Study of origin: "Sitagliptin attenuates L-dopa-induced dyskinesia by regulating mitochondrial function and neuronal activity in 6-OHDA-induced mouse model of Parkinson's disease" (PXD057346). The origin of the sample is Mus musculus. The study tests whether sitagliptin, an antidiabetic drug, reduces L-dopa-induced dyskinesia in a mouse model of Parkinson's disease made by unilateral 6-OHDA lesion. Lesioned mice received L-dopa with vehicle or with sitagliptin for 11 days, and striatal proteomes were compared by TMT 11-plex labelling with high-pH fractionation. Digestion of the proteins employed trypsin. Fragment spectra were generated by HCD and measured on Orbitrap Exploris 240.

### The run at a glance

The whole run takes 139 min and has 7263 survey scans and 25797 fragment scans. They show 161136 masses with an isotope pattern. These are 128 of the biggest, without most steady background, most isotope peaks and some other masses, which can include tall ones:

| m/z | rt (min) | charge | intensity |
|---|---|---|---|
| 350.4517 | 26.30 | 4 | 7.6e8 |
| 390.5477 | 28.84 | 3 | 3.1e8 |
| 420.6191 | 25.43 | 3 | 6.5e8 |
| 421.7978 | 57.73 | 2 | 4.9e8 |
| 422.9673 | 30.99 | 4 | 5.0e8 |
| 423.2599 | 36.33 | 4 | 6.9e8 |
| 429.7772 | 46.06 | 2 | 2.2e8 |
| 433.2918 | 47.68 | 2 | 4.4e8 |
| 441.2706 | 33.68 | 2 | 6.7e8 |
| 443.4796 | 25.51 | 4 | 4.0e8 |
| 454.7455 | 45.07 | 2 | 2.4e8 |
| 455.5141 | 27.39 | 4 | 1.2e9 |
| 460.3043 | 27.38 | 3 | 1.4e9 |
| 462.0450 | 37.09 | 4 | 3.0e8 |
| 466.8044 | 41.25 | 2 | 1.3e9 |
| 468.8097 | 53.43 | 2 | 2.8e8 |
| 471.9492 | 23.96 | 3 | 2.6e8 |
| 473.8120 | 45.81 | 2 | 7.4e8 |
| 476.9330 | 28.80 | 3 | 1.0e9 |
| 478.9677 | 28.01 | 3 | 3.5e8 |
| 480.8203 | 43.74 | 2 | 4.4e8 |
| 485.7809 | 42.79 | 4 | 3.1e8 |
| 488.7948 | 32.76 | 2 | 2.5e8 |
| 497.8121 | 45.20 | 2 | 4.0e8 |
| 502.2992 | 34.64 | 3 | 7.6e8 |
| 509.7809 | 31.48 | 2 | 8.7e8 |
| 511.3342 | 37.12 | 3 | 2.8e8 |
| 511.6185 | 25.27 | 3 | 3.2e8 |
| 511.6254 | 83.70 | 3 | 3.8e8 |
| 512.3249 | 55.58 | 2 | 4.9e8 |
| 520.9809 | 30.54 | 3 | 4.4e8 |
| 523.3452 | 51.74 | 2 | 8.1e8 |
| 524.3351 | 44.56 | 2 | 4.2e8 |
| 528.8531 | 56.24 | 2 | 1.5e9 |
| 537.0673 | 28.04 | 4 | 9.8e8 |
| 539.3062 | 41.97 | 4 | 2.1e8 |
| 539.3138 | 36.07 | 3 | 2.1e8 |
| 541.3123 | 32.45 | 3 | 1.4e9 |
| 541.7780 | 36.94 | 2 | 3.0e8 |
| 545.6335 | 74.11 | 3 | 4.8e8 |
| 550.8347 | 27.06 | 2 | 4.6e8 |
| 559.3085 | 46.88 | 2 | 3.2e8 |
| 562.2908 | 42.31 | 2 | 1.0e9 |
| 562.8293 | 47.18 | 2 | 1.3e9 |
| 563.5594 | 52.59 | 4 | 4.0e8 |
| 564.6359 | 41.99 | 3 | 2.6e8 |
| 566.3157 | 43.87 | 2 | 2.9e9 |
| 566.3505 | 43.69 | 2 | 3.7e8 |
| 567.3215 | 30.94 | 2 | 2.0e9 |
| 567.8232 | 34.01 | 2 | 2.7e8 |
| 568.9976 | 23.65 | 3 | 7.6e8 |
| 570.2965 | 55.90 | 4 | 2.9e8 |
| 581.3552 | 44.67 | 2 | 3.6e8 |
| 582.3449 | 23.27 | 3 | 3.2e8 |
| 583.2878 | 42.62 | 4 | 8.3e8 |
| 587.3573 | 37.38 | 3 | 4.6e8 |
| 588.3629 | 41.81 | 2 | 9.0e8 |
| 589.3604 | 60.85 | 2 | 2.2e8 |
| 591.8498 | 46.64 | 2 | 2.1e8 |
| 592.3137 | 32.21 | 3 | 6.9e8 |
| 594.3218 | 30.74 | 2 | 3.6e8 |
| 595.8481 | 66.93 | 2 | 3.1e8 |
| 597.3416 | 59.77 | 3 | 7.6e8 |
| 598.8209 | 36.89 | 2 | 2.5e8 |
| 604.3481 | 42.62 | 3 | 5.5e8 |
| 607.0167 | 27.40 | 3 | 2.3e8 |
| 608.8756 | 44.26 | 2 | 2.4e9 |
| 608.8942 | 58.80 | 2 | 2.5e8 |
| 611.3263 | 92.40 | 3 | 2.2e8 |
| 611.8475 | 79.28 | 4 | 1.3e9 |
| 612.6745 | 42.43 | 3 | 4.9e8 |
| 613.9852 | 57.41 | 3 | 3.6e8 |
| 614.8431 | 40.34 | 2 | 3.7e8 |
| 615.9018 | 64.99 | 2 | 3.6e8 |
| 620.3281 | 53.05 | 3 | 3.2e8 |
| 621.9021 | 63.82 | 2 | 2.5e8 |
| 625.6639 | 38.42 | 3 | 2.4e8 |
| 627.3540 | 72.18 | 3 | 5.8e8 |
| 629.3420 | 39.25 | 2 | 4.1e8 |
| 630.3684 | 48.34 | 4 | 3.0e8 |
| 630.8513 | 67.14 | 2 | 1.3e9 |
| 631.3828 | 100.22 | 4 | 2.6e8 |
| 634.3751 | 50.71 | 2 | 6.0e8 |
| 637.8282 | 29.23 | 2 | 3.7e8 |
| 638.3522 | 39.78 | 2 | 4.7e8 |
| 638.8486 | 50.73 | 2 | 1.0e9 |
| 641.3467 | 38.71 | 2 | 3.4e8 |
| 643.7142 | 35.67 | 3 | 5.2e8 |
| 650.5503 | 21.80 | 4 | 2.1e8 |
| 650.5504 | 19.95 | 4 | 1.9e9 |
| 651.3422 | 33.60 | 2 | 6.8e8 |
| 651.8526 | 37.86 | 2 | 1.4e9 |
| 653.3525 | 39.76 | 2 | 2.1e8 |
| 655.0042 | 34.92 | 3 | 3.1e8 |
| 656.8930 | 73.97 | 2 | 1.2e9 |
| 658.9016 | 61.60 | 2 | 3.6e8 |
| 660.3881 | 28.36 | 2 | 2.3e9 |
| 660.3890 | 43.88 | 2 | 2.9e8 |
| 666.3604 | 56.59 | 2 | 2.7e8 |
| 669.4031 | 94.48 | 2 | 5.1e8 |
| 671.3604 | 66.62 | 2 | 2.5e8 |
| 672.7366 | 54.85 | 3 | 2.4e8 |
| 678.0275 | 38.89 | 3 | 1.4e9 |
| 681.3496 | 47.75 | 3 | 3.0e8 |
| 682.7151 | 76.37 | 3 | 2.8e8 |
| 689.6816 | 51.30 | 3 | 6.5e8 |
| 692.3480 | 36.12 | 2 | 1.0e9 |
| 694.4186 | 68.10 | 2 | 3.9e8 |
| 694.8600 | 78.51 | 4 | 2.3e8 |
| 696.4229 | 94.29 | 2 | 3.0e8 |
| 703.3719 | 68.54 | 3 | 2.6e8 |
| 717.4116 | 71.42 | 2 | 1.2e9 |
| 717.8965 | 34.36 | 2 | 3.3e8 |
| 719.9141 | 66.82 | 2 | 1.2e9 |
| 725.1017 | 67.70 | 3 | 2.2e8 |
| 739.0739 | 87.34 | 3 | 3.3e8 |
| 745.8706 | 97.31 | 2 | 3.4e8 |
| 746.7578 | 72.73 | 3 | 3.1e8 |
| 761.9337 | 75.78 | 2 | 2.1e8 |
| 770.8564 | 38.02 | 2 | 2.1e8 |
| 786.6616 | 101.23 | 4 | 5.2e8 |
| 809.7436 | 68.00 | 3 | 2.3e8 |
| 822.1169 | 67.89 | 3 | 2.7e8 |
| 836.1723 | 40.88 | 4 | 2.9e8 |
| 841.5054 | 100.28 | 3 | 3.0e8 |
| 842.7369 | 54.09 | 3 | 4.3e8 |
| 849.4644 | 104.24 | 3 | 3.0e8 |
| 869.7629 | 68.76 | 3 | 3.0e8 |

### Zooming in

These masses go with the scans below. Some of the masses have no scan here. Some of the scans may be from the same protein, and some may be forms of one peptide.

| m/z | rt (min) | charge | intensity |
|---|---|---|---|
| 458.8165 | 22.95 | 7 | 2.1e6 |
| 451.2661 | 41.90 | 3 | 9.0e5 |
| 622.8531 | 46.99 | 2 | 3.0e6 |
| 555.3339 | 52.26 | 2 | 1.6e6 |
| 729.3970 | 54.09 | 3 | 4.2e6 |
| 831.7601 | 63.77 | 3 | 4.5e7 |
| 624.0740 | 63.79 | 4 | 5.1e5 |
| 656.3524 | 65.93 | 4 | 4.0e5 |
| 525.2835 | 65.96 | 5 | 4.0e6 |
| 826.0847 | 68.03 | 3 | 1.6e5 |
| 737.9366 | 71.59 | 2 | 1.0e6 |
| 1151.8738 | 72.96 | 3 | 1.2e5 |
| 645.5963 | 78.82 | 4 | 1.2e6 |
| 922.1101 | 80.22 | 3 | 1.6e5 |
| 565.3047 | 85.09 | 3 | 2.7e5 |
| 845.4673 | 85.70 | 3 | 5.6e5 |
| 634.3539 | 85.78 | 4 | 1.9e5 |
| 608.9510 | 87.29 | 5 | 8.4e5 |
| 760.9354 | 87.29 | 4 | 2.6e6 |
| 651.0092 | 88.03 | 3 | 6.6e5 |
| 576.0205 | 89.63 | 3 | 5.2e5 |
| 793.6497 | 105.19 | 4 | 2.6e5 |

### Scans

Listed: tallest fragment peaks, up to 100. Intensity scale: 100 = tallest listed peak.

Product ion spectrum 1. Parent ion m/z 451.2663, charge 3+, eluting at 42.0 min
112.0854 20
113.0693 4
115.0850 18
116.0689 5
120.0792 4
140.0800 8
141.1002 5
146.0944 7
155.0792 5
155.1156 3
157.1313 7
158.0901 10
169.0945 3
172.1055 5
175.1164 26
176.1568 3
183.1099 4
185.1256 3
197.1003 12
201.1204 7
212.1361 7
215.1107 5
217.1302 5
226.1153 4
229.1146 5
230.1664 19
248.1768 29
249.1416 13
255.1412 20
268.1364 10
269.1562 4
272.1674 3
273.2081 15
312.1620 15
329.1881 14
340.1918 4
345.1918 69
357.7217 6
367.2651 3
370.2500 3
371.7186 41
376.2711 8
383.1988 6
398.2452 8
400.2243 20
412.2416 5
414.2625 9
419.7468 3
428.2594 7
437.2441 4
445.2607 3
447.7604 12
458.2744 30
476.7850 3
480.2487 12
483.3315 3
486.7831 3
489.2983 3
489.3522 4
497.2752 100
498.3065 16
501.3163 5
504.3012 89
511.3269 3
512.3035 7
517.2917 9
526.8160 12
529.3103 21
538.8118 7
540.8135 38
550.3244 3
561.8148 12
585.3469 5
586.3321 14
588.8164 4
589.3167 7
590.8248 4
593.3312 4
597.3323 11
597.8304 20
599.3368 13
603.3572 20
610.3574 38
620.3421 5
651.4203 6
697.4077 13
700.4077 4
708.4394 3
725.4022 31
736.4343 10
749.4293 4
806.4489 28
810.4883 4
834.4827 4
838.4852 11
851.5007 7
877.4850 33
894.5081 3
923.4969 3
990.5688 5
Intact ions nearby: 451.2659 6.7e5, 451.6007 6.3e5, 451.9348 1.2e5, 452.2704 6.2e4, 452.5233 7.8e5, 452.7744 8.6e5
Rank 1: [+229.1629]-DLAGRLPAGPR
Probability: 99%
Protein: Prohibitin-2 (Phb2, O35129)
Assigned peaks: 112.09: Imm-R-17 | 141.10: internal PA-28 | 155.08: internal GP | 157.13: internal LA-28 | 158.09: y1-17 | 169.09: internal PA | 175.12: y1 | 185.13: internal LA | 226.12: internal PAG | 230.17: intact tag | 249.14: y5(2+) | 255.14: y2-17 | 272.17: y2 | 312.16: y3-17 | 329.19: y3 | 345.19: b1 | 371.72: b5(2+) | 383.20: y4-17 | 398.25: internal LAGR | 400.22: y4 | 412.24: y8(2+) | 419.75: b6-17(2+) | 428.26: b6(2+) | 445.26: precursor-18(3+) | 447.76: y9(2+) | 458.27: b2 | 476.79: b7(2+) | 480.25: y5-17 | 497.28: y5 | 501.32: a3 | 504.30: y10(2+) | 512.30: b8(2+) | 529.31: b3 | 540.81: b9(2+) | 586.33: b4 | 593.33: y6-17 | 610.36: y6 | 725.40: b5-17 | 749.43: y7-17 | 806.45: y8-17 | 838.49: b6-17 | 877.49: y9-17 | 894.51: y9 | 990.57: y10-17

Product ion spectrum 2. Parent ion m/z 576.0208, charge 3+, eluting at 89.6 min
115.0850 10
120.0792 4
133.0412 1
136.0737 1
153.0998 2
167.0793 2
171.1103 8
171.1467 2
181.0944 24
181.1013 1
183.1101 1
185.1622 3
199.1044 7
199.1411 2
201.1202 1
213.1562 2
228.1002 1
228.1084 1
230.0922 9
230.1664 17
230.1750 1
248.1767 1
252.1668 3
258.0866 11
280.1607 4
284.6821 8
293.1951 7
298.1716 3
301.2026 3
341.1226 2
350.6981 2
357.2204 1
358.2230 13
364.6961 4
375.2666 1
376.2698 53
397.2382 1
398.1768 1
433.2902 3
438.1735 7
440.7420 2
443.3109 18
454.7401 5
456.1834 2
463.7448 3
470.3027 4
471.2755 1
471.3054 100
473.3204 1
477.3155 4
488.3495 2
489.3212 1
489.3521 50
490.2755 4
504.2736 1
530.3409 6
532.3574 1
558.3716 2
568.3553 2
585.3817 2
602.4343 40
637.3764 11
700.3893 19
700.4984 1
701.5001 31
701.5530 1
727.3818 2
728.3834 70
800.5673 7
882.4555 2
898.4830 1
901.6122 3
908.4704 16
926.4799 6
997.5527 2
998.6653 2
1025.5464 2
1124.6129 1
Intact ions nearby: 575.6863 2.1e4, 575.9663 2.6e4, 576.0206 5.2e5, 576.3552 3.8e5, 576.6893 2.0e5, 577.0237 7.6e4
Rank 1: [+229.1629]-AGIPC[+57.0215]PTVVLLK[+229.1629]
Probability: 99%
Protein: Serine/threonine-protein kinase RIO3 (Riok3, Q9DBU3)
Assigned peaks: 133.04: Imm-C(cam) | 171.11: internal GI | 171.15: internal VV-28 | 181.09: internal PT-18 | 183.11: internal TV-18 | 185.16: internal VL-28 | 199.10: internal PT | 199.14: internal VV | 201.12: internal TV | 213.16: internal VL | 230.09: internal PC[+57.0215]-28 | 230.17: intact tag | 258.09: internal PC[+57.0215] | 280.16: internal PTV-18 | 298.17: internal PTV | 301.20: b1 | 358.22: b2 | 376.27: y1 | 397.24: internal PTVV | 443.31: a3 | 456.18: internal PC[+57.0215]PT | 471.31: b3 | 489.35: y2 | 568.36: b4 | 602.43: y3 | 700.39: a5 | 701.50: y4 | 728.38: b5 | 800.57: y5 | 898.48: a7 | 901.61: y6 | 908.47: b7-18 | 926.48: b7 | 997.55: a8 | 998.67: y7 | 1025.55: b8 | 1124.61: b9

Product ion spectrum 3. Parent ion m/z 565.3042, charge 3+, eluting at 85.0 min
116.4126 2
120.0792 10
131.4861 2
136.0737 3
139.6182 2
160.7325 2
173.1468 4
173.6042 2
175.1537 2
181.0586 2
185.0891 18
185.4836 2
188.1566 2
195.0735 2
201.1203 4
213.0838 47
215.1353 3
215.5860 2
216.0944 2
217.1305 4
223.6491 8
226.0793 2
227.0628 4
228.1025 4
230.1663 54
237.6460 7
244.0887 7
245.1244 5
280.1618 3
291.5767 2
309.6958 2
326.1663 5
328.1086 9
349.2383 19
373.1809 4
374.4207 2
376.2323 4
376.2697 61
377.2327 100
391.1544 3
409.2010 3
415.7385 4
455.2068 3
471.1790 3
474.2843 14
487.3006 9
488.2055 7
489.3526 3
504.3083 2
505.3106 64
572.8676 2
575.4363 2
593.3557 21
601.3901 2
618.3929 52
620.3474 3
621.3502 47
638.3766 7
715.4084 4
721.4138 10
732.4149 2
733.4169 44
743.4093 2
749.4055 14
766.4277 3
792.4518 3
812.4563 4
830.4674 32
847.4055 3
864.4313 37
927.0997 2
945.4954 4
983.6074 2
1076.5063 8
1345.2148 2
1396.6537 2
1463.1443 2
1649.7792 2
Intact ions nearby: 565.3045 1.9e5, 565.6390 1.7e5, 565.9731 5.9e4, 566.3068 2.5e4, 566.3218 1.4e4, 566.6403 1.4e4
Rank 1: [+229.1629]-FPFQDPDLEK[+229.1629]
Probability: 99%
Protein: Exocyst complex component 6 (Exoc6, Q8R313)
Assigned peaks: 120.08: Imm-F | 185.09: internal DP-28 | 213.08: internal DP | 216.09: internal QD-28 | 217.13: internal PF-28 | 230.17: intact tag | 244.09: internal QD | 245.12: internal PF | 326.17: internal PDL | 328.11: internal DPD | 349.24: a1 | 373.18: internal PFQ | 376.27: y1 | 377.23: b1 | 391.15: internal FQD | 415.74: y5(2+) | 455.21: internal PDLE | 474.28: b2 | 487.30: y2-18 | 488.21: internal PFQD | 505.31: y2 | 593.36: a3 | 618.39: y3 | 621.35: b3 | 715.41: y4-18 | 721.41: a4 | 733.42: y4 | 749.41: b4 | 812.46: y5-18 | 830.47: y5 | 847.41: b5-17 | 864.43: b5 | 945.50: y6 | 1076.51: b7

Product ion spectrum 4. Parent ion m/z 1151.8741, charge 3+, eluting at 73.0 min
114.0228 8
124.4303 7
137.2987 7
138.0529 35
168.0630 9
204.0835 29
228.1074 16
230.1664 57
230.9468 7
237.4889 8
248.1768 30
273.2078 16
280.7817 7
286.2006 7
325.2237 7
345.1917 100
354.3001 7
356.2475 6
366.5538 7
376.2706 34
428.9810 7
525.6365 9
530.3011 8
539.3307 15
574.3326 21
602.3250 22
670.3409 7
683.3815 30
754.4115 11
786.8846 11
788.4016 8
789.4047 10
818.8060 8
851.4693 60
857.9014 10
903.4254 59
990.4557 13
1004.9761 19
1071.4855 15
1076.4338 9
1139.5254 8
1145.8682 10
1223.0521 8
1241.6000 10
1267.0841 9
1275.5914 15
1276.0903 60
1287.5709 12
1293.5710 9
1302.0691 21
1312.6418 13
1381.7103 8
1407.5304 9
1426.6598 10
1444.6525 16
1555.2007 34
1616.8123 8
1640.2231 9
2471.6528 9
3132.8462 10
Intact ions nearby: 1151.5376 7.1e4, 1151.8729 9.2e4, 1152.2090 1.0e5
Rank 1: [+229.1629]-N[+0.9840]SGIWDSPELDRNPAEEASSSEPAGSYK[+229.1629] selected as M+1
Probability: 90%
Protein: Rho guanine nucleotide exchange factor 11 (Arhgef11, Q68FM7)
Assigned peaks: 230.17: intact tag | 345.19: b1 | 376.27: y1 | 539.33: y2 | 574.33: a4 | 602.33: b4 | 683.38: y4 | 754.41: y5 | 788.40: b5 | 789.40: b5 M+1 | 851.47: y6 | 857.90: b13(2+) | 903.43: b6 | 990.46: b7 | 1004.98: y17(2+) | 1145.87: precursor-17(3+) | 1241.60: y10 | 1267.08: y22-17(2+) | 1275.59: y22(2+) | 1276.09: y22(2+) M+1 | 1312.64: y11 | 1444.65: b11

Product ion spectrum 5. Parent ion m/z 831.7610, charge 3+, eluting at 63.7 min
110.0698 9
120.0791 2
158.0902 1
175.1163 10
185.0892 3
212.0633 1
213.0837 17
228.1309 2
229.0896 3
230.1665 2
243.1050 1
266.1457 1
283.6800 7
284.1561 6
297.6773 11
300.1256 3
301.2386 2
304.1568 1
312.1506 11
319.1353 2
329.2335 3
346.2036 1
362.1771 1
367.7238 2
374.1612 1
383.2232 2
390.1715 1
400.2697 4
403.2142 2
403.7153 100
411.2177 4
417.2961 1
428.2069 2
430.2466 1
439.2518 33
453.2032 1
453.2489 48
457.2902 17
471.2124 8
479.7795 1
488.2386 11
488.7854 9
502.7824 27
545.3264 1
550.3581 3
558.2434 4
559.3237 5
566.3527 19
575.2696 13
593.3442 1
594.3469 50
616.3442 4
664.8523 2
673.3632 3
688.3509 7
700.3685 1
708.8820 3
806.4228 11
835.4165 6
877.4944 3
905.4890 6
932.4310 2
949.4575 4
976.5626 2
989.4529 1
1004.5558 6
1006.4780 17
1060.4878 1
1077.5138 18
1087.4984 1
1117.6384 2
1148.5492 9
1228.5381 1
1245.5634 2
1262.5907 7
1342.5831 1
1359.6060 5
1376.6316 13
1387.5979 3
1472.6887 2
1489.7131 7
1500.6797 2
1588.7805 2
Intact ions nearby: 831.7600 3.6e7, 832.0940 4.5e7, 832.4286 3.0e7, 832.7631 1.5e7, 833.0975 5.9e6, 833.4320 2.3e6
Rank 1: [+229.1629]-VAGHPDVVINNAAGNFISPSER
Probability: 99%
Protein: 2,4-dienoyl-CoA reductase [(3E)-enoyl-CoA-producing], mitochondrial (Decr1, Q9CQ62)
Assigned peaks: 110.07: Imm-H | 120.08: Imm-F | 158.09: y1-17 | 175.12: y1 | 185.09: internal SP | 213.08: internal PD | 228.13: internal IN | 229.09: internal NN | 230.17: intact tag | 243.11: internal AGN | 297.68: b4(2+) | 300.13: internal NNA | 301.24: a1 | 304.16: y2 | 312.15: internal PDV | 319.14: internal GNF | 329.23: b1 | 346.20: b5(2+) | 374.16: y3-17 | 390.17: internal AGNF | 400.27: b2 | 403.72: b6(2+) | 411.22: internal PDVV | 453.25: b7(2+) | 457.29: b3 | 471.21: y4-17 | 488.24: y4 | 502.78: b8(2+) | 558.24: y5-17 | 559.32: b9(2+) | 566.35: a4 | 575.27: y5 | 594.35: b4 | 616.34: b10(2+) | 664.85: b11-17(2+) | 673.36: b11(2+) | 688.35: y6 | 700.37: b12-17(2+) | 708.88: b12(2+) | 806.42: b6 | 835.42: y7 | 877.49: a7 | 905.49: b7 | 932.43: y8-17 | 949.46: y8 | 976.56: a8 | 989.45: y9-17 | 1004.56: b8 | 1006.48: y9 | 1060.49: y10-17 | 1077.51: y10 | 1117.64: b9 | 1148.55: y11 | 1245.56: y12-17 | 1262.59: y12 | 1359.61: y13-17 | 1376.63: y13 | 1472.69: y14-17 | 1489.71: y14 | 1588.78: y15

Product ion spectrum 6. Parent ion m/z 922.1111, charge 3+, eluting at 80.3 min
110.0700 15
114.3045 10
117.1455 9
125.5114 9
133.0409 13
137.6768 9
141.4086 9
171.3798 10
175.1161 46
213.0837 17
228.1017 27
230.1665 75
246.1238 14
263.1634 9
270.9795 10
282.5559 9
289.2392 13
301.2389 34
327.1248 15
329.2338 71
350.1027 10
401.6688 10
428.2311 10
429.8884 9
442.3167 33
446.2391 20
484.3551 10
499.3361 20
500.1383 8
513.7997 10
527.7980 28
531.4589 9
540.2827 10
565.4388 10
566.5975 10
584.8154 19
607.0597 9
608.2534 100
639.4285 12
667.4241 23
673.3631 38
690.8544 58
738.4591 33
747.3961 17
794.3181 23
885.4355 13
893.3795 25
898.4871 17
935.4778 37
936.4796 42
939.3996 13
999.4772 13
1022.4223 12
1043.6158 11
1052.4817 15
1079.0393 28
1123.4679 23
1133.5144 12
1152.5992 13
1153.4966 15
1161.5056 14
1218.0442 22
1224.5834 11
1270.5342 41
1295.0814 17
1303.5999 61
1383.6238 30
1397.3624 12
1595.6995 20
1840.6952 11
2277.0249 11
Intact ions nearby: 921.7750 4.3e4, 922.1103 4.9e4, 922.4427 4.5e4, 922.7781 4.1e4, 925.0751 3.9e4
Rank 1: [+229.1629]-VLGPAAC[+57.0215]RNPDIFTEVAN[+0.9840]C[+57.0215]C[+57.0215]IR selected as M+1
Probability: 90%
Protein: E3 ubiquitin-protein ligase HUWE1 (Huwe1, Q7TMY8)
Assigned peaks: 133.04: Imm-C(cam) | 175.12: y1 | 213.08: internal PD | 230.17: intact tag | 301.24: a1 | 327.12: internal NPD | 329.23: b1 | 442.32: b2 | 499.34: b3 | 527.80: b8(2+) | 584.82: b9(2+) | 608.25: y4 | 639.43: a5 | 667.42: b5 | 690.85: b11(2+) | 738.46: b6 | 747.40: b12(2+) | 794.32: y6 | 893.38: y7 | 898.49: b7 | 1022.42: y8 | 1123.47: y9 | 1161.51: y20(2+) | 1218.04: y21(2+) | 1270.53: y10 | 1383.62: y11 | 1595.70: y13

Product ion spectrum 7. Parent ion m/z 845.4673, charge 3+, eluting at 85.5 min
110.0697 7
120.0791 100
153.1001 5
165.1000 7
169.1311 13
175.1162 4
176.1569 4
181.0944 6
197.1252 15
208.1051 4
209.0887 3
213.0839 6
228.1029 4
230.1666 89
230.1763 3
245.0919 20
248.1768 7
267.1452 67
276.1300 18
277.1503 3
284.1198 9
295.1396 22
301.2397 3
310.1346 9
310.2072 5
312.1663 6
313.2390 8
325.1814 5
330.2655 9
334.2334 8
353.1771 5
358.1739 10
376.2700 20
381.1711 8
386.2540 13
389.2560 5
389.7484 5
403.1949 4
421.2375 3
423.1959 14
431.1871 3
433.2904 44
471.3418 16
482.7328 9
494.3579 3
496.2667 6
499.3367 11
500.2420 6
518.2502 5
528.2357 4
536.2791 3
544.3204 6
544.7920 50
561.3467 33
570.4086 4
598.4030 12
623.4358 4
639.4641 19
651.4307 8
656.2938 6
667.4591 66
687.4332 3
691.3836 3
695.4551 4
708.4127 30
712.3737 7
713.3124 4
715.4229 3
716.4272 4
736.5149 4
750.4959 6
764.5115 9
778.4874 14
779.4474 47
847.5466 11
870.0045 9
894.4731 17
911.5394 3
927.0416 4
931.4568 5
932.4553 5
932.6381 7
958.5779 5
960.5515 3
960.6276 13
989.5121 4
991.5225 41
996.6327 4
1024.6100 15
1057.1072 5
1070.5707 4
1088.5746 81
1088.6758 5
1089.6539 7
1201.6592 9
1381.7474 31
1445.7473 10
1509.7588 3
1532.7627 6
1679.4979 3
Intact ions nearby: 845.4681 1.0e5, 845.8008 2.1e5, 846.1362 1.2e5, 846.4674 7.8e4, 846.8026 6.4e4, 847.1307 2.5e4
Rank 1: FFQPVLK[+229.1629]PM[+15.9949]LPPDAFQGK[+229.1629]
Probability: 95%
Protein: 2,4-dienoyl-CoA reductase [(3E)-enoyl-CoA-producing], mitochondrial (Decr1, Q9CQ62)
Assigned peaks: 120.08: Imm-F | 169.13: internal PV-28 | 197.13: internal PV | 213.08: internal PD | 230.17: intact tag | 245.09: internal PM[+15.9949] | 267.15: a2 | 276.13: internal FQ | 284.12: internal PDA | 295.14: b2 | 310.13: internal PPD | 310.21: internal PVL | 325.18: internal QPV | 358.17: internal PM[+15.9949]L | 376.27: y1 | 381.17: internal PPDA | 423.20: b3 | 431.19: internal PDAF | 433.29: y2 | 471.34: internal LK[+229.1629] | 496.27: y7(2+) | 528.24: internal PPDAF | 536.28: y8-17(2+) | 544.32: y3-17 | 544.79: y8(2+) | 561.35: y3 | 570.41: internal VLK[+229.1629] | 656.29: internal PPDAFQ | 667.46: internal PVLK[+229.1629] | 691.38: y4-17 | 708.41: y4 | 715.42: internal LK[+229.1629]PM[+15.9949] | 764.51: internal PVLK[+229.1629]P | 779.45: y5 | 894.47: y6 | 911.54: internal PVLK[+229.1629]PM[+15.9949] | 991.52: y7 | 1070.57: y8-18 | 1088.57: y8 | 1089.65: b7 | 1201.66: y9 | 1381.75: y11-64 | 1445.75: y11

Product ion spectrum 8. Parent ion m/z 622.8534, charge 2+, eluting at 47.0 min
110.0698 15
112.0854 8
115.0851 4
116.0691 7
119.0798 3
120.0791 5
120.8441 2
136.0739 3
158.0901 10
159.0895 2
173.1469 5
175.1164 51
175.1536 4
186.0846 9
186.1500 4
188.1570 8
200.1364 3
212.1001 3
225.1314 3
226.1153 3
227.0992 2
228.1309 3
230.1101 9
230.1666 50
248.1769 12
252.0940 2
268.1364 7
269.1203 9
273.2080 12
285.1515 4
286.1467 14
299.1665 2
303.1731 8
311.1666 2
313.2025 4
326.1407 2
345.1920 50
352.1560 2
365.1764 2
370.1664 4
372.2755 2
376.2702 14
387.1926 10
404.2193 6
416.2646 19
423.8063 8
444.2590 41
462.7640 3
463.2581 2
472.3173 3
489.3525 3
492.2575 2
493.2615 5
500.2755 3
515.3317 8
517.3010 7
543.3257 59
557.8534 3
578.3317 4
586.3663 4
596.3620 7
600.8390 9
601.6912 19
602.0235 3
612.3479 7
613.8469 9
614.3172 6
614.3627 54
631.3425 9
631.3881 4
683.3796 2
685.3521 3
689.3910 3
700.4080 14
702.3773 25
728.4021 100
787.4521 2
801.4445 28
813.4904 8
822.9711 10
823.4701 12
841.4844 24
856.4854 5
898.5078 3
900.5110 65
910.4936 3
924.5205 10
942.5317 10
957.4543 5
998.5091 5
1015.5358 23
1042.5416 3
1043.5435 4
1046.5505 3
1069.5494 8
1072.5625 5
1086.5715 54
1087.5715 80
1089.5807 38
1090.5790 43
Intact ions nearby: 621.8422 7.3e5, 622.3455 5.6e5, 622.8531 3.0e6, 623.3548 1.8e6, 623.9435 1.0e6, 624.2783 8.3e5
Rank 1: [+229.1629]-DVVANLTQR
Probability: 99%
Protein: Rho guanine nucleotide exchange factor 11 (Arhgef11, Q68FM7)
Assigned peaks: 112.09: Imm-R-17 | 158.09: y1-17 | 175.12: y1 | 186.08: internal AN | 200.14: internal NL-28 | 212.10: internal TQ-18 | 228.13: internal NL | 230.11: internal TQ | 230.17: intact tag | 285.15: internal VAN | 286.15: y2-17 | 299.17: internal ANL | 303.17: y2 | 345.19: b1 | 387.19: y3-17 | 404.22: y3 | 416.26: a2 | 444.26: b2 | 500.28: y4-17 | 515.33: a3 | 517.30: y4 | 543.33: b3 | 586.37: a4 | 613.85: precursor-18(2+) | 614.32: y5-17 | 614.36: b4 | 631.34: y5 | 685.35: y6-17 | 700.41: a5 | 702.38: y6 | 728.40: b5 | 801.44: y7 | 813.49: a6 | 823.47: b6-18 | 841.48: b6 | 900.51: y8 | 924.52: b7-18 | 942.53: b7

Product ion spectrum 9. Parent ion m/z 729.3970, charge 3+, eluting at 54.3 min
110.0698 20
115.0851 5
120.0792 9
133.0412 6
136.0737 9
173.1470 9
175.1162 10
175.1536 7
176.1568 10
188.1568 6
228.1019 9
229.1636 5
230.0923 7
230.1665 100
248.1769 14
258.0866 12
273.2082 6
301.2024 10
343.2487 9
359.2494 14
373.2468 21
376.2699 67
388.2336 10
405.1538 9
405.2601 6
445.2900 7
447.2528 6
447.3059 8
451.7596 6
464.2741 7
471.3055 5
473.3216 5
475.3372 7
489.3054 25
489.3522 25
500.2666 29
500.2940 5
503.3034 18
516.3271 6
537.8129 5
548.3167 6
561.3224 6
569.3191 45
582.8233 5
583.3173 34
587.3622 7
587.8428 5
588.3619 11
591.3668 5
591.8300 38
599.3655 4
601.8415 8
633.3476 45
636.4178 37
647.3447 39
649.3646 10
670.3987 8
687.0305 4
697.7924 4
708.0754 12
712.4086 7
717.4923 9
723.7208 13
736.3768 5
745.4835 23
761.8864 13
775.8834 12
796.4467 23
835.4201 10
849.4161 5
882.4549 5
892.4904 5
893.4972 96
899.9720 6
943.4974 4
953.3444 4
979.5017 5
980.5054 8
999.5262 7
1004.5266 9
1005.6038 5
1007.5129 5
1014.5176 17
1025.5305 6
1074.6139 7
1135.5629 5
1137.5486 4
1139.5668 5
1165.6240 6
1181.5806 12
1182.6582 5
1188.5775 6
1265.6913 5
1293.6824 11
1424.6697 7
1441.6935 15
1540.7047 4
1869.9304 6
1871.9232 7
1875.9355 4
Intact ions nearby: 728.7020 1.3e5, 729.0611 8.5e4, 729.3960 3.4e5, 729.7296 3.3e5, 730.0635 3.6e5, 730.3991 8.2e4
Rank 1: [+229.1629]-ASK[+229.1629]PYC[+57.0215]QPC[+57.0215]FLK[+229.1629]
Probability: 99%
Protein: Transforming growth factor beta-1-induced transcript 1 protein (Tgfb1i1, Q62219)
Assigned peaks: 120.08: Imm-F | 133.04: Imm-C(cam) | 136.07: Imm-Y | 230.09: internal PC[+57.0215]-28 | 230.17: intact tag | 258.09: internal PC[+57.0215] | 273.21: a1 | 301.20: b1 | 373.25: b3(2+) | 376.27: y1 | 388.23: b2 | 405.15: internal PC[+57.0215]F | 445.29: internal SK[+229.1629] | 447.25: y5(2+) | 489.35: y2 | 503.30: b5(2+) | 583.32: b6(2+) | 636.42: y3 | 647.34: b7(2+) | 717.49: a3 | 723.72: precursor-17(3+) | 745.48: b3 | 775.88: b9(2+) | 796.45: y4 | 849.42: b10(2+) | 893.50: y5 | 899.97: y10(2+) | 943.50: y11(2+) | 1004.53: y6-17 | 1005.60: b5 | 1165.62: b6 | 1181.58: y7 | 1265.69: a7 | 1293.68: b7 | 1424.67: y9-17 | 1441.69: y9

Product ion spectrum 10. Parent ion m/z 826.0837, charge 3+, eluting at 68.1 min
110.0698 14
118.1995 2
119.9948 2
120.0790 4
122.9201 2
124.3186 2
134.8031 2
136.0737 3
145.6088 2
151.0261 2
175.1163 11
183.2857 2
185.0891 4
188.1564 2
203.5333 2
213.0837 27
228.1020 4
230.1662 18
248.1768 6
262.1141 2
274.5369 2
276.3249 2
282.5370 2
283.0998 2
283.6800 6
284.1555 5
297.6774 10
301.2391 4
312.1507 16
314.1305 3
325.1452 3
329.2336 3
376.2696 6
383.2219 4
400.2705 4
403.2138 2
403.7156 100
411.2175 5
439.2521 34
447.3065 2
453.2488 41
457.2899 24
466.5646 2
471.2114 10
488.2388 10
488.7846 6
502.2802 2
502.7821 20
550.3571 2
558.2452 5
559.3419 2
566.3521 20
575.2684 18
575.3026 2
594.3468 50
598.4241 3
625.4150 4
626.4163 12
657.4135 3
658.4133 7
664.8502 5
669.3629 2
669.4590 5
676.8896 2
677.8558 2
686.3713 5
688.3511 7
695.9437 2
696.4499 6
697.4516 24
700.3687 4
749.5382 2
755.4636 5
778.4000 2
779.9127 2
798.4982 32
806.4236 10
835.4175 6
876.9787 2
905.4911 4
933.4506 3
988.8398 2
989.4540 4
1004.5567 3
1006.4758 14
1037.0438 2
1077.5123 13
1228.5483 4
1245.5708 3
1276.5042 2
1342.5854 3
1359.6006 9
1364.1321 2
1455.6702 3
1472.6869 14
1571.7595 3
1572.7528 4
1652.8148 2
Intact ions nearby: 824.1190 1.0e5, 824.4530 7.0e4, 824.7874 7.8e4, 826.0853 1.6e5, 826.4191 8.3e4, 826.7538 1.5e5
Relative to scan 5, the neutral mass is about 17.03 Da lighter. Recurring here: that scan's b8(2+), y1, y4, y5, y6, y7, y9 and y10. Moved by the same mass, divided by the ion's charge: that scan's b11(2+) to 664.85, b12(2+) to 700.37, y12 to 1245.57, y13 to 1359.60, y14 to 1472.69.
Rank 1: [+229.1629]-VAGHPDVVINN[-17.0265]AAGNFISPSER
Probability: 65%
Alternatives: [+229.1629]-VAGHPDVVIN[-17.0265]NAAGNFISPSER [10%]
Protein: 2,4-dienoyl-CoA reductase [(3E)-enoyl-CoA-producing], mitochondrial (Decr1, Q9CQ62), if the peptide is right
Assigned peaks (best match): 110.07: Imm-H | 120.08: Imm-F | 175.12: y1 | 185.09: internal SP | 213.08: internal PD | 230.17: intact tag | 262.11: internal NF | 283.10: internal NN[-17.0265]A | 297.68: b4(2+) | 301.24: a1 | 312.15: internal PDV | 314.13: internal PSE | 325.15: internal INN[-17.0265] | 329.23: b1 | 400.27: b2 | 403.72: b6(2+) | 411.22: internal PDVV | 453.25: b7(2+) | 457.29: b3 | 471.21: y4-17 | 488.24: y4 | 502.78: b8(2+) | 558.25: y5-17 | 566.35: a4 | 575.27: y5 | 594.35: b4 | 664.85: b11(2+) | 688.35: y6 | 700.37: b12(2+) | 806.42: b6 | 835.42: y7 | 905.49: b7 | 989.45: y9-17 | 1004.56: b8 | 1006.48: y9 | 1077.51: y10 | 1228.55: y12-17 | 1245.57: y12 | 1342.59: y13-17 | 1359.60: y13 | 1455.67: y14-17 | 1472.69: y14 | 1571.76: y15 | 1572.75: y15 M+1 | 1652.81: y16-18

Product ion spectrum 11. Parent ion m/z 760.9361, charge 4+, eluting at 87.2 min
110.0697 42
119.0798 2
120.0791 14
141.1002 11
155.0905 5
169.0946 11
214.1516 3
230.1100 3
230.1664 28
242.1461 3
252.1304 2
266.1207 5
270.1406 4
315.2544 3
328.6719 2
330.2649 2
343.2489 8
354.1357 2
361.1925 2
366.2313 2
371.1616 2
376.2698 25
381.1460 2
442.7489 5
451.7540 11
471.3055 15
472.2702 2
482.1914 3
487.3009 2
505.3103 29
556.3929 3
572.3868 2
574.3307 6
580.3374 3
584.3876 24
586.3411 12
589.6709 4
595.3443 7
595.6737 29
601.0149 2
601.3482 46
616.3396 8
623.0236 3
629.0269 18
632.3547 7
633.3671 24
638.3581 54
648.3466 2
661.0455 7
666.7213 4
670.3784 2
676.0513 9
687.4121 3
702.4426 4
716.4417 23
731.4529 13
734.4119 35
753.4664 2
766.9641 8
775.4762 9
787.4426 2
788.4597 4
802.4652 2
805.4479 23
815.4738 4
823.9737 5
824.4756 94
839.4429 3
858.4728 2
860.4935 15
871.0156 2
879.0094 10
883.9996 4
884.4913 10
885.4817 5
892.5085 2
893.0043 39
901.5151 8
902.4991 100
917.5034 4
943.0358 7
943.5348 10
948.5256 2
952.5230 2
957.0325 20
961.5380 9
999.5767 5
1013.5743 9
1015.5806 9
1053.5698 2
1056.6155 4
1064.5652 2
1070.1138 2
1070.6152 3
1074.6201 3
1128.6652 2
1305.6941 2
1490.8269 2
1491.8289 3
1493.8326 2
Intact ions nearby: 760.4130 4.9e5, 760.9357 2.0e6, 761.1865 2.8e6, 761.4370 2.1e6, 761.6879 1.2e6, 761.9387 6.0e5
Rank 1: [+229.1629]-LQLFETLK[+229.1629]TDHQLLPATQEK[+229.1629]
Probability: 99%
Protein: Threonine--tRNA ligase 2, cytoplasmic (Tars3, Q8BLY2)
Assigned peaks: 110.07: Imm-H | 120.08: Imm-F | 141.10: internal PA-28 | 169.09: internal PA | 214.15: internal QL-28 | 230.11: internal TQ | 230.17: intact tag | 242.15: internal QL | 252.13: internal PAT-18 | 266.12: internal HQ | 270.14: internal PAT | 315.25: a1 | 343.25: b1 | 354.14: internal TDH | 376.27: y1 | 381.15: internal DHQ | 442.75: y6-18(2+) | 451.75: y6(2+) | 471.31: b2 | 482.19: internal TDHQ | 487.30: y2-18 | 505.31: y2 | 556.39: a3 | 572.39: internal TLK[+229.1629] | 574.33: internal K[+229.1629]TD | 584.39: b3 | 595.67: b11(3+) | 616.34: y3-17 | 633.37: y3 | 638.36: b12(3+) | 676.05: b13(3+) | 687.41: internal LK[+229.1629]TD | 716.44: b8(2+) | 731.45: b4 | 734.41: y4 | 766.96: b9(2+) | 787.44: y5-18 | 805.45: y5 | 815.47: b10-18(2+) | 824.48: b10(2+) | 860.49: b5 | 884.00: b11-18(2+) | 884.49: y6-18 | 885.48: y6-17 | 893.00: b11(2+) | 902.50: y6 | 943.53: b6-18 | 948.53: b12-17(2+) | 957.03: b12(2+) | 961.54: b6 | 1013.57: b13(2+) | 1015.58: y7 | 1056.62: b7-18 | 1070.11: b14(2+) | 1070.62: b14(2+) M+1 | 1074.62: b7 | 1128.67: y8

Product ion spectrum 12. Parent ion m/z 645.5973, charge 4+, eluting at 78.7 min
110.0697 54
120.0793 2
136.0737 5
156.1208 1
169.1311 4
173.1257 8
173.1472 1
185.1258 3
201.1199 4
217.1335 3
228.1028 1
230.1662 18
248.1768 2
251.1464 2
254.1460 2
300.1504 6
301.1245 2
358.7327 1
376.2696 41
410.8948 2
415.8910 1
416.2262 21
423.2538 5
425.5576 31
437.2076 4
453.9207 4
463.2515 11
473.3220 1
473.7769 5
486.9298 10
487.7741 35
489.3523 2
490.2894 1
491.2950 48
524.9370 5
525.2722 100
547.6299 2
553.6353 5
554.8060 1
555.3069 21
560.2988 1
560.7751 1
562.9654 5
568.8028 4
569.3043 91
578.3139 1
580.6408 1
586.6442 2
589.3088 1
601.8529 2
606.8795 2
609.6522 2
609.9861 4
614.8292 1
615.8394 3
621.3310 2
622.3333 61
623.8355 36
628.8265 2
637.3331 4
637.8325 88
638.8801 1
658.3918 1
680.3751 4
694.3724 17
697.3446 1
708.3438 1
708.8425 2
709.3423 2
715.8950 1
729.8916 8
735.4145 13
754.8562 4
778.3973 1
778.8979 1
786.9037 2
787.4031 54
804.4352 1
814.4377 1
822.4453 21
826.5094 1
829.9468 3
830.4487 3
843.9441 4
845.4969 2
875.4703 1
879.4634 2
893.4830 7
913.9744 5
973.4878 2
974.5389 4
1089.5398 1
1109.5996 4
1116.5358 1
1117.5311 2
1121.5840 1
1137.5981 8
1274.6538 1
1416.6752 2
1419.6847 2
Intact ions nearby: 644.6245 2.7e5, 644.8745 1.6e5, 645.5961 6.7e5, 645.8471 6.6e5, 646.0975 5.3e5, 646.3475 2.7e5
Rank 1: [+229.1629]-EK[+229.1629]EEYHLADLASLMDK[+229.1629]
Probability: 99%
Protein: Small ribosomal subunit protein mS27 (Mrps27, Q8BK72)
Assigned peaks: 110.07: Imm-H | 136.07: Imm-Y | 173.13: internal SL-28 | 185.13: internal LA | 201.12: internal SL | 230.17: intact tag | 251.15: internal HL | 300.15: internal LAD | 301.12: internal YH | 358.73: b2(2+) | 376.27: y1 | 423.25: b3(2+) | 425.56: b6(3+) | 437.21: internal HLAD | 463.25: b7(3+) | 486.93: b8(3+) | 487.77: b4(2+) | 491.30: y2 | 525.27: b9(3+) | 560.30: b5-18(2+) | 562.97: b10(3+) | 569.30: b5(2+) | 586.64: b11(3+) | 622.33: y3 | 628.83: b6-18(2+) | 637.83: b6(2+) | 694.37: b7(2+) | 729.89: b8(2+) | 735.41: y4 | 778.40: b9-18(2+) | 778.90: b9-17(2+) | 787.40: b9(2+) | 804.44: y5-18 | 822.45: y5 | 843.94: b10(2+) | 845.50: b3 | 875.47: y6-18 | 879.46: b11(2+) | 893.48: y6 | 913.97: b12-18(2+) | 974.54: b4 | 1109.60: a5 | 1121.58: y8 | 1137.60: b5 | 1274.65: b6

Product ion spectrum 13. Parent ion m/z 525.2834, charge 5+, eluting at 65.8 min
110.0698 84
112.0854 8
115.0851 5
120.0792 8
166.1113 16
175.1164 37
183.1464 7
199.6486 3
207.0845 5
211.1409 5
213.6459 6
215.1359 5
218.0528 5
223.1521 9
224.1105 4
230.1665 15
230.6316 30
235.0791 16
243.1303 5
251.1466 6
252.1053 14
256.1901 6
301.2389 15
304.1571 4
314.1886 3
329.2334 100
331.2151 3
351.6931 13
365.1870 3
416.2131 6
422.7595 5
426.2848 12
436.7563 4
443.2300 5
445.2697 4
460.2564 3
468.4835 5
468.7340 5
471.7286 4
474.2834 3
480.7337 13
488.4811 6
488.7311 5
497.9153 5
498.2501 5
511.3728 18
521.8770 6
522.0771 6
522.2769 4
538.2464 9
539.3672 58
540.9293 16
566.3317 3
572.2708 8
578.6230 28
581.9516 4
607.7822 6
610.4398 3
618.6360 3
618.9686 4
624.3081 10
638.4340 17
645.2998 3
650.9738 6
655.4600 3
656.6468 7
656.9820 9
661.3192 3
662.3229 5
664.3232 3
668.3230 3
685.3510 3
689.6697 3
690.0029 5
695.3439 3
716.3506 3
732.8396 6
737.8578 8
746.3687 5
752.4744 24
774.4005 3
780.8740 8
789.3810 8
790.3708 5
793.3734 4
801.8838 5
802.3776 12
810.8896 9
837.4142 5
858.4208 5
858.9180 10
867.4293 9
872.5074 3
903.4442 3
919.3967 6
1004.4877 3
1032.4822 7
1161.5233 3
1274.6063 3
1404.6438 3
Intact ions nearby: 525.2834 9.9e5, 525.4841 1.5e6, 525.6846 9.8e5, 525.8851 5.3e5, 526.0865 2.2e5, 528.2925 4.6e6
Rank 1: [+229.1629]-VPIVNHLEFLRDEELEERR
Probability: 99%
Protein: E3 ubiquitin-protein ligase HUWE1 (Huwe1, Q7TMY8)
Assigned peaks: 110.07: Imm-H | 112.09: Imm-R-17 | 120.08: Imm-F | 166.11: y2(2+) | 175.12: y1 | 183.15: internal PI-28 | 211.14: internal PI | 215.14: internal LE-28 | 223.15: internal HL-28 | 224.11: internal NH-28 | 230.17: intact tag | 230.63: y3(2+) | 243.13: internal LE | 251.15: internal HL | 252.11: internal NH | 301.24: a1 | 314.19: y2-17 | 329.23: b1 | 331.22: y2 | 351.69: y5(2+) | 365.19: internal NHL | 416.21: y6(2+) | 426.28: b2 | 436.76: b6-17(2+) | 443.23: y3-17 | 445.27: b6(2+) | 460.26: y3 | 471.73: y7-18(2+) | 480.73: y7(2+) | 497.92: y11(3+) | 498.25: y11(3+) M+1 | 511.37: a3 | 521.88: precursor-17(5+) | 522.08: precursor-17(5+) M+1 | 522.28: precursor-17(5+) M+2 | 538.25: y8(2+) | 539.37: b3 | 540.93: y12(3+) | 566.33: b8(2+) | 572.27: y4-17 | 578.62: y13(3+) | 607.78: y9-17(2+) | 610.44: a4 | 624.31: y14(3+) | 638.43: b4 | 662.32: y15(3+) | 664.32: y10-17(2+) | 685.35: y5-17 | 695.34: y16(3+) | 737.86: y11-17(2+) | 746.37: y11(2+) | 752.47: b5 | 801.88: y12-18(2+) | 802.38: y12-17(2+) | 810.89: y12(2+) | 858.42: y13-18(2+) | 858.92: y13-17(2+) | 867.43: y13(2+) | 872.51: b6-17

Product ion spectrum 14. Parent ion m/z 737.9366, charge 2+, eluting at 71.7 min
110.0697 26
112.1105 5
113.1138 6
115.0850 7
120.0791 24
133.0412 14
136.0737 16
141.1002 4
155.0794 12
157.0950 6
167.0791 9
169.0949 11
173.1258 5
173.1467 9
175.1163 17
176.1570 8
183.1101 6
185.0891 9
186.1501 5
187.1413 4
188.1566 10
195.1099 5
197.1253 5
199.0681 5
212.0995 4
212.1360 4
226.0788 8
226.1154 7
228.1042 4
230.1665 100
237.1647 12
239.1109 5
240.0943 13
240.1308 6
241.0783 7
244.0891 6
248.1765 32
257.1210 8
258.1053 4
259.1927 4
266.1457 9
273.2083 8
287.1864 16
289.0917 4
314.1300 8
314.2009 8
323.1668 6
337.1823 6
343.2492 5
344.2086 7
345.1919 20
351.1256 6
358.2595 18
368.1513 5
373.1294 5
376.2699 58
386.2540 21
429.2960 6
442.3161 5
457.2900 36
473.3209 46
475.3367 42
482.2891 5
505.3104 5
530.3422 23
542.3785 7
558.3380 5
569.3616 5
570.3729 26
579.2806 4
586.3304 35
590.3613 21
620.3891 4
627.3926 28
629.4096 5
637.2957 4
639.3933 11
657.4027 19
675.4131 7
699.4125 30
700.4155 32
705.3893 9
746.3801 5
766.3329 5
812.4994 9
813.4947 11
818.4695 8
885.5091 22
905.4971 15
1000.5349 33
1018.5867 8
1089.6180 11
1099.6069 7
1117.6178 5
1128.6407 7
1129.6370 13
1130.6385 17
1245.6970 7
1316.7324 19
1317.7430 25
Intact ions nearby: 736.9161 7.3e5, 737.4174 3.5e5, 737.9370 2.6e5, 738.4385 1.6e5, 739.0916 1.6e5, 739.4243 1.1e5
Rank 1: [+229.1629]-GVALSLDDVK[+229.1629]
Probability: 99%
Protein: Acid-sensing ion channel 1 (Asic1, Q6NXK8)
Assigned peaks: 230.17: intact tag | 259.19: a1 | 287.19: b1 | 314.20: internal LSL | 358.26: a2 | 376.27: y1 | 386.25: b2 | 429.30: a3 | 457.29: b3 | 475.34: y2 | 542.38: a4 | 570.37: b4 | 586.33: y9-17(2+) | 590.36: y3 | 629.41: a5 | 639.39: b5-18 | 657.40: b5 | 705.39: y4 | 818.47: y5 | 885.51: b7 | 905.50: y6 | 1000.53: b8 | 1018.59: y7 | 1089.62: y8 | 1099.61: b9

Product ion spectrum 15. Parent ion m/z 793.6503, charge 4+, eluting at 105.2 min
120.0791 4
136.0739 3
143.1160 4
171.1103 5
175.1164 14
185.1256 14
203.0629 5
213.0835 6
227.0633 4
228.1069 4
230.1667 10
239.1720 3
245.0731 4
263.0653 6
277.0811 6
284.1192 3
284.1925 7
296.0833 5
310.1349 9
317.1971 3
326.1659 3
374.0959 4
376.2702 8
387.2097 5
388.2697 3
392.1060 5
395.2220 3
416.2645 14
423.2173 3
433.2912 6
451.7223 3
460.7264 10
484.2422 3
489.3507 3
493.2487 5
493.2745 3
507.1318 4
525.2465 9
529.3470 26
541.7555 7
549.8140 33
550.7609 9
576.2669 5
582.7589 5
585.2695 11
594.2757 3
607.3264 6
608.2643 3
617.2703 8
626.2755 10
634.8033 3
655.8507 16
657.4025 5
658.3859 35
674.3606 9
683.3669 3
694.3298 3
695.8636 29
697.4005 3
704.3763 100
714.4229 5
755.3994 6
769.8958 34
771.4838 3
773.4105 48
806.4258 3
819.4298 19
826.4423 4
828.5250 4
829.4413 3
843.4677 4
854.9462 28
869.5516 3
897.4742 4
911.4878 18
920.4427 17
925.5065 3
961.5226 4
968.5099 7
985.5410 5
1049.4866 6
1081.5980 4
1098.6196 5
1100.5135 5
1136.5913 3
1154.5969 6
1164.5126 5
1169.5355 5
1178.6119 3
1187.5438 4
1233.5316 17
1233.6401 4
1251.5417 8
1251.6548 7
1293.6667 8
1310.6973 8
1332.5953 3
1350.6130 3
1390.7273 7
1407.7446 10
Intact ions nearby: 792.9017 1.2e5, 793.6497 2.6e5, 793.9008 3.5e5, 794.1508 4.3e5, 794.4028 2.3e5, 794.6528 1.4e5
Rank 1: [+229.1629]-SVLEDM[+15.9949]EDSVLAVMPPDIAAEAQALRR
Probability: 99%
Protein: E3 ubiquitin-protein ligase HUWE1 (Huwe1, Q7TMY8)
Assigned peaks: 143.12: internal AV-28 | 171.11: internal AV | 175.12: y1 | 185.13: internal LA | 203.06: internal DS | 213.08: internal PD | 227.06: internal ED-18 | 230.17: intact tag | 245.07: internal ED | 263.07: internal DM[+15.9949] | 277.08: internal M[+15.9949]E | 284.19: internal VLA | 310.13: internal PPD | 317.20: b1 | 326.17: internal PDI | 374.10: internal EDM[+15.9949]-18 | 388.27: a2 | 392.11: internal EDM[+15.9949] | 416.26: b2 | 423.22: internal PPDI | 493.27: y9(2+) | 507.13: internal DM[+15.9949]ED | 529.35: b3 | 549.81: y10(2+) | 607.33: y11(2+) | 655.85: y12(2+) | 658.39: b4 | 695.86: y13-17(2+) | 697.40: y6-17 | 704.38: y13(2+) | 714.42: y6 | 755.40: b5-18 | 769.90: y14(2+) | 773.41: b5 | 819.43: y15(2+) | 826.44: y7-17 | 843.47: y7 | 854.95: y16(2+) | 897.47: y8-17 | 911.49: y17(2+) | 920.44: b6 | 968.51: y9-17 | 985.54: y9 | 1049.49: b7 | 1081.60: y10-17 | 1098.62: y10 | 1100.51: b8-64 | 1164.51: b8 | 1187.54: b9-64 | 1233.53: b9-18 | 1251.54: b9 | 1293.67: y12-17 | 1310.70: y12 | 1332.60: b10-18 | 1350.61: b10 | 1390.73: y13-17 | 1407.74: y13

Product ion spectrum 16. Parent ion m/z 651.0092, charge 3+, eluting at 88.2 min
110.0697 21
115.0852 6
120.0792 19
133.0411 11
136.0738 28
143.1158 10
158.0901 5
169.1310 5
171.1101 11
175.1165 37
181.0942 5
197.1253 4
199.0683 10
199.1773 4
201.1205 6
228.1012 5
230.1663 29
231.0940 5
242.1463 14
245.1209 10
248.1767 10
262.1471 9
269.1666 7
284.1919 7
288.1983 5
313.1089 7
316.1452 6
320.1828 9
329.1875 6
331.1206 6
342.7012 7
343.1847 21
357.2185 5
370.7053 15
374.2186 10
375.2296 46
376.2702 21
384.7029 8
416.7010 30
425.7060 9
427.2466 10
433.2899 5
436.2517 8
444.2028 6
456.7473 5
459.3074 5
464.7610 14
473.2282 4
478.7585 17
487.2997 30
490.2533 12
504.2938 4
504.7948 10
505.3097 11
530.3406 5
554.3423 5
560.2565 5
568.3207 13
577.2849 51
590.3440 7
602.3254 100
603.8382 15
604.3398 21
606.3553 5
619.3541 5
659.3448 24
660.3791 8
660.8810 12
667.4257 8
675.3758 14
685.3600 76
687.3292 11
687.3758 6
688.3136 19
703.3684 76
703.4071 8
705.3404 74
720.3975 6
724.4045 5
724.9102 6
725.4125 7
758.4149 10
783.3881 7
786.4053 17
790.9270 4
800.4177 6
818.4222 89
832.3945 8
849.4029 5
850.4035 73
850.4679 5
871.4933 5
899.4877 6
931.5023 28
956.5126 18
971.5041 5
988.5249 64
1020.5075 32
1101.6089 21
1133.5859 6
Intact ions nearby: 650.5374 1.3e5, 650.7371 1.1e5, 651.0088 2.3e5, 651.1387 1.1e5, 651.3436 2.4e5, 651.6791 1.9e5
Rank 1: [+229.1629]-GSLDTM[+15.9949]LGLLQSDLSR
Probability: 99%
Protein: Transforming growth factor beta-1-induced transcript 1 protein (Tgfb1i1, Q62219)
Assigned peaks: 143.12: internal LG-28 | 158.09: y1-17 | 171.11: internal LG | 175.12: y1 | 201.12: internal SL | 230.17: intact tag | 242.15: internal LQ | 245.12: y2-17 | 262.15: y2 | 284.19: internal LGL | 313.11: internal QSD-18 | 316.15: internal SLD | 331.12: internal QSD | 357.22: y3-18 | 374.22: b2 | 375.23: y3 | 444.20: internal LQSD | 459.31: a3 | 473.23: y4-17 | 487.30: b3 | 490.25: y4 | 560.26: y5-17 | 577.28: y5 | 602.33: b4 | 675.38: a5 | 685.36: b5-18 | 687.33: y6-18 | 688.31: y6-17 | 703.37: b5 | 705.34: y6 | 786.41: b6-64 | 800.42: y7-18 | 818.42: y7 | 832.39: b6-18 | 850.40: b6 | 899.49: b7-64 | 931.50: y8 | 956.51: b8-64 | 971.50: y9-17 | 988.52: y9 | 1020.51: b8 | 1101.61: y10 | 1133.59: b9

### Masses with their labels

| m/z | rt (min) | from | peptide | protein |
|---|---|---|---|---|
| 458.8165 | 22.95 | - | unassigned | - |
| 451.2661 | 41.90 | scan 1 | [+229.1629]-DLAGRLPAGPR | Phb2 |
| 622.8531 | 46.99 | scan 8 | [+229.1629]-DVVANLTQR | Arhgef11 |
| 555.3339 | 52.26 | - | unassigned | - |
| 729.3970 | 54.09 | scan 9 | [+229.1629]-ASK[+229.1629]PYC[+57.0215]QPC[+57.0215]FLK[+229.1629] | Tgfb1i1 |
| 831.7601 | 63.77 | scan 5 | [+229.1629]-VAGHPDVVINNAAGNFISPSER | Decr1 |
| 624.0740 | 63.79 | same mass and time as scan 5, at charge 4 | [+229.1629]-VAGHPDVVINNAAGNFISPSER | Decr1 |
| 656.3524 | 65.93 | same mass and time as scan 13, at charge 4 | [+229.1629]-VPIVNHLEFLRDEELEERR | Huwe1 |
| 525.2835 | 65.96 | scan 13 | [+229.1629]-VPIVNHLEFLRDEELEERR | Huwe1 |
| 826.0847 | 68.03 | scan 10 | [+229.1629]-VAGHPDVVINN[-17.0265]AAGNFISPSER (uncertain) | Decr1, if the peptide is right |
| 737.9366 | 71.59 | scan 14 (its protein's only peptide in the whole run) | [+229.1629]-GVALSLDDVK[+229.1629] | Asic1 (rests on one peptide) |
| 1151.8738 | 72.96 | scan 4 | [+229.1629]-N[+0.9840]SGIWDSPELDRNPAEEASSSEPAGSYK[+229.1629] selected as M+1 | Arhgef11 |
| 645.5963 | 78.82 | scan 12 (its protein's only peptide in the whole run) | [+229.1629]-EK[+229.1629]EEYHLADLASLMDK[+229.1629] | Mrps27 (rests on one peptide) |
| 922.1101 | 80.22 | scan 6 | [+229.1629]-VLGPAAC[+57.0215]RNPDIFTEVAN[+0.9840]C[+57.0215]C[+57.0215]IR selected as M+1 | Huwe1 |
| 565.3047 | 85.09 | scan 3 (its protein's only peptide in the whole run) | [+229.1629]-FPFQDPDLEK[+229.1629] | Exoc6 (rests on one peptide) |
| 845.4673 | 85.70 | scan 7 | FFQPVLK[+229.1629]PM[+15.9949]LPPDAFQGK[+229.1629] | Decr1 |
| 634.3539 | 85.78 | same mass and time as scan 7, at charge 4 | FFQPVLK[+229.1629]PM[+15.9949]LPPDAFQGK[+229.1629] | Decr1 |
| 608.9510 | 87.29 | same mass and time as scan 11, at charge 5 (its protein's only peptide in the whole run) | [+229.1629]-LQLFETLK[+229.1629]TDHQLLPATQEK[+229.1629] | Tars3 (rests on one peptide) |
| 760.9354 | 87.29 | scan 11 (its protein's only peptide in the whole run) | [+229.1629]-LQLFETLK[+229.1629]TDHQLLPATQEK[+229.1629] | Tars3 (rests on one peptide) |
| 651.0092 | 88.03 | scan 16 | [+229.1629]-GSLDTM[+15.9949]LGLLQSDLSR | Tgfb1i1 |
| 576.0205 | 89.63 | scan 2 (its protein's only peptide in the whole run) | [+229.1629]-AGIPC[+57.0215]PTVVLLK[+229.1629] | Riok3 (rests on one peptide) |
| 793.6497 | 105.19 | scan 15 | [+229.1629]-SVLEDM[+15.9949]EDSVLAVMPPDIAAEAQALRR | Huwe1 |

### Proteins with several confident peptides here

- Scans 4 and 8: 2 peptides of Rho guanine nucleotide exchange factor 11 (Arhgef11, Q68FM7). These scans cover residues 753-761 and 1320-1347 of its 1552 residues.
- Scans 5 and 7: 2 peptides of 2,4-dienoyl-CoA reductase [(3E)-enoyl-CoA-producing], mitochondrial (Decr1, Q9CQ62). These scans cover residues 43-60 and 134-155 of its 335 residues. Scan 10 may belong here too.
- Scans 6, 13 and 15: 3 peptides of E3 ubiquitin-protein ligase HUWE1 (Huwe1, Q7TMY8). These scans cover residues 1873-1894, 2672-2690 and 3072-3098 of its 4377 residues.
- Scans 9 and 16: 2 peptides of Transforming growth factor beta-1-induced transcript 1 protein (Tgfb1i1, Q62219). These scans cover residues 202-217 and 447-458 of its 461 residues.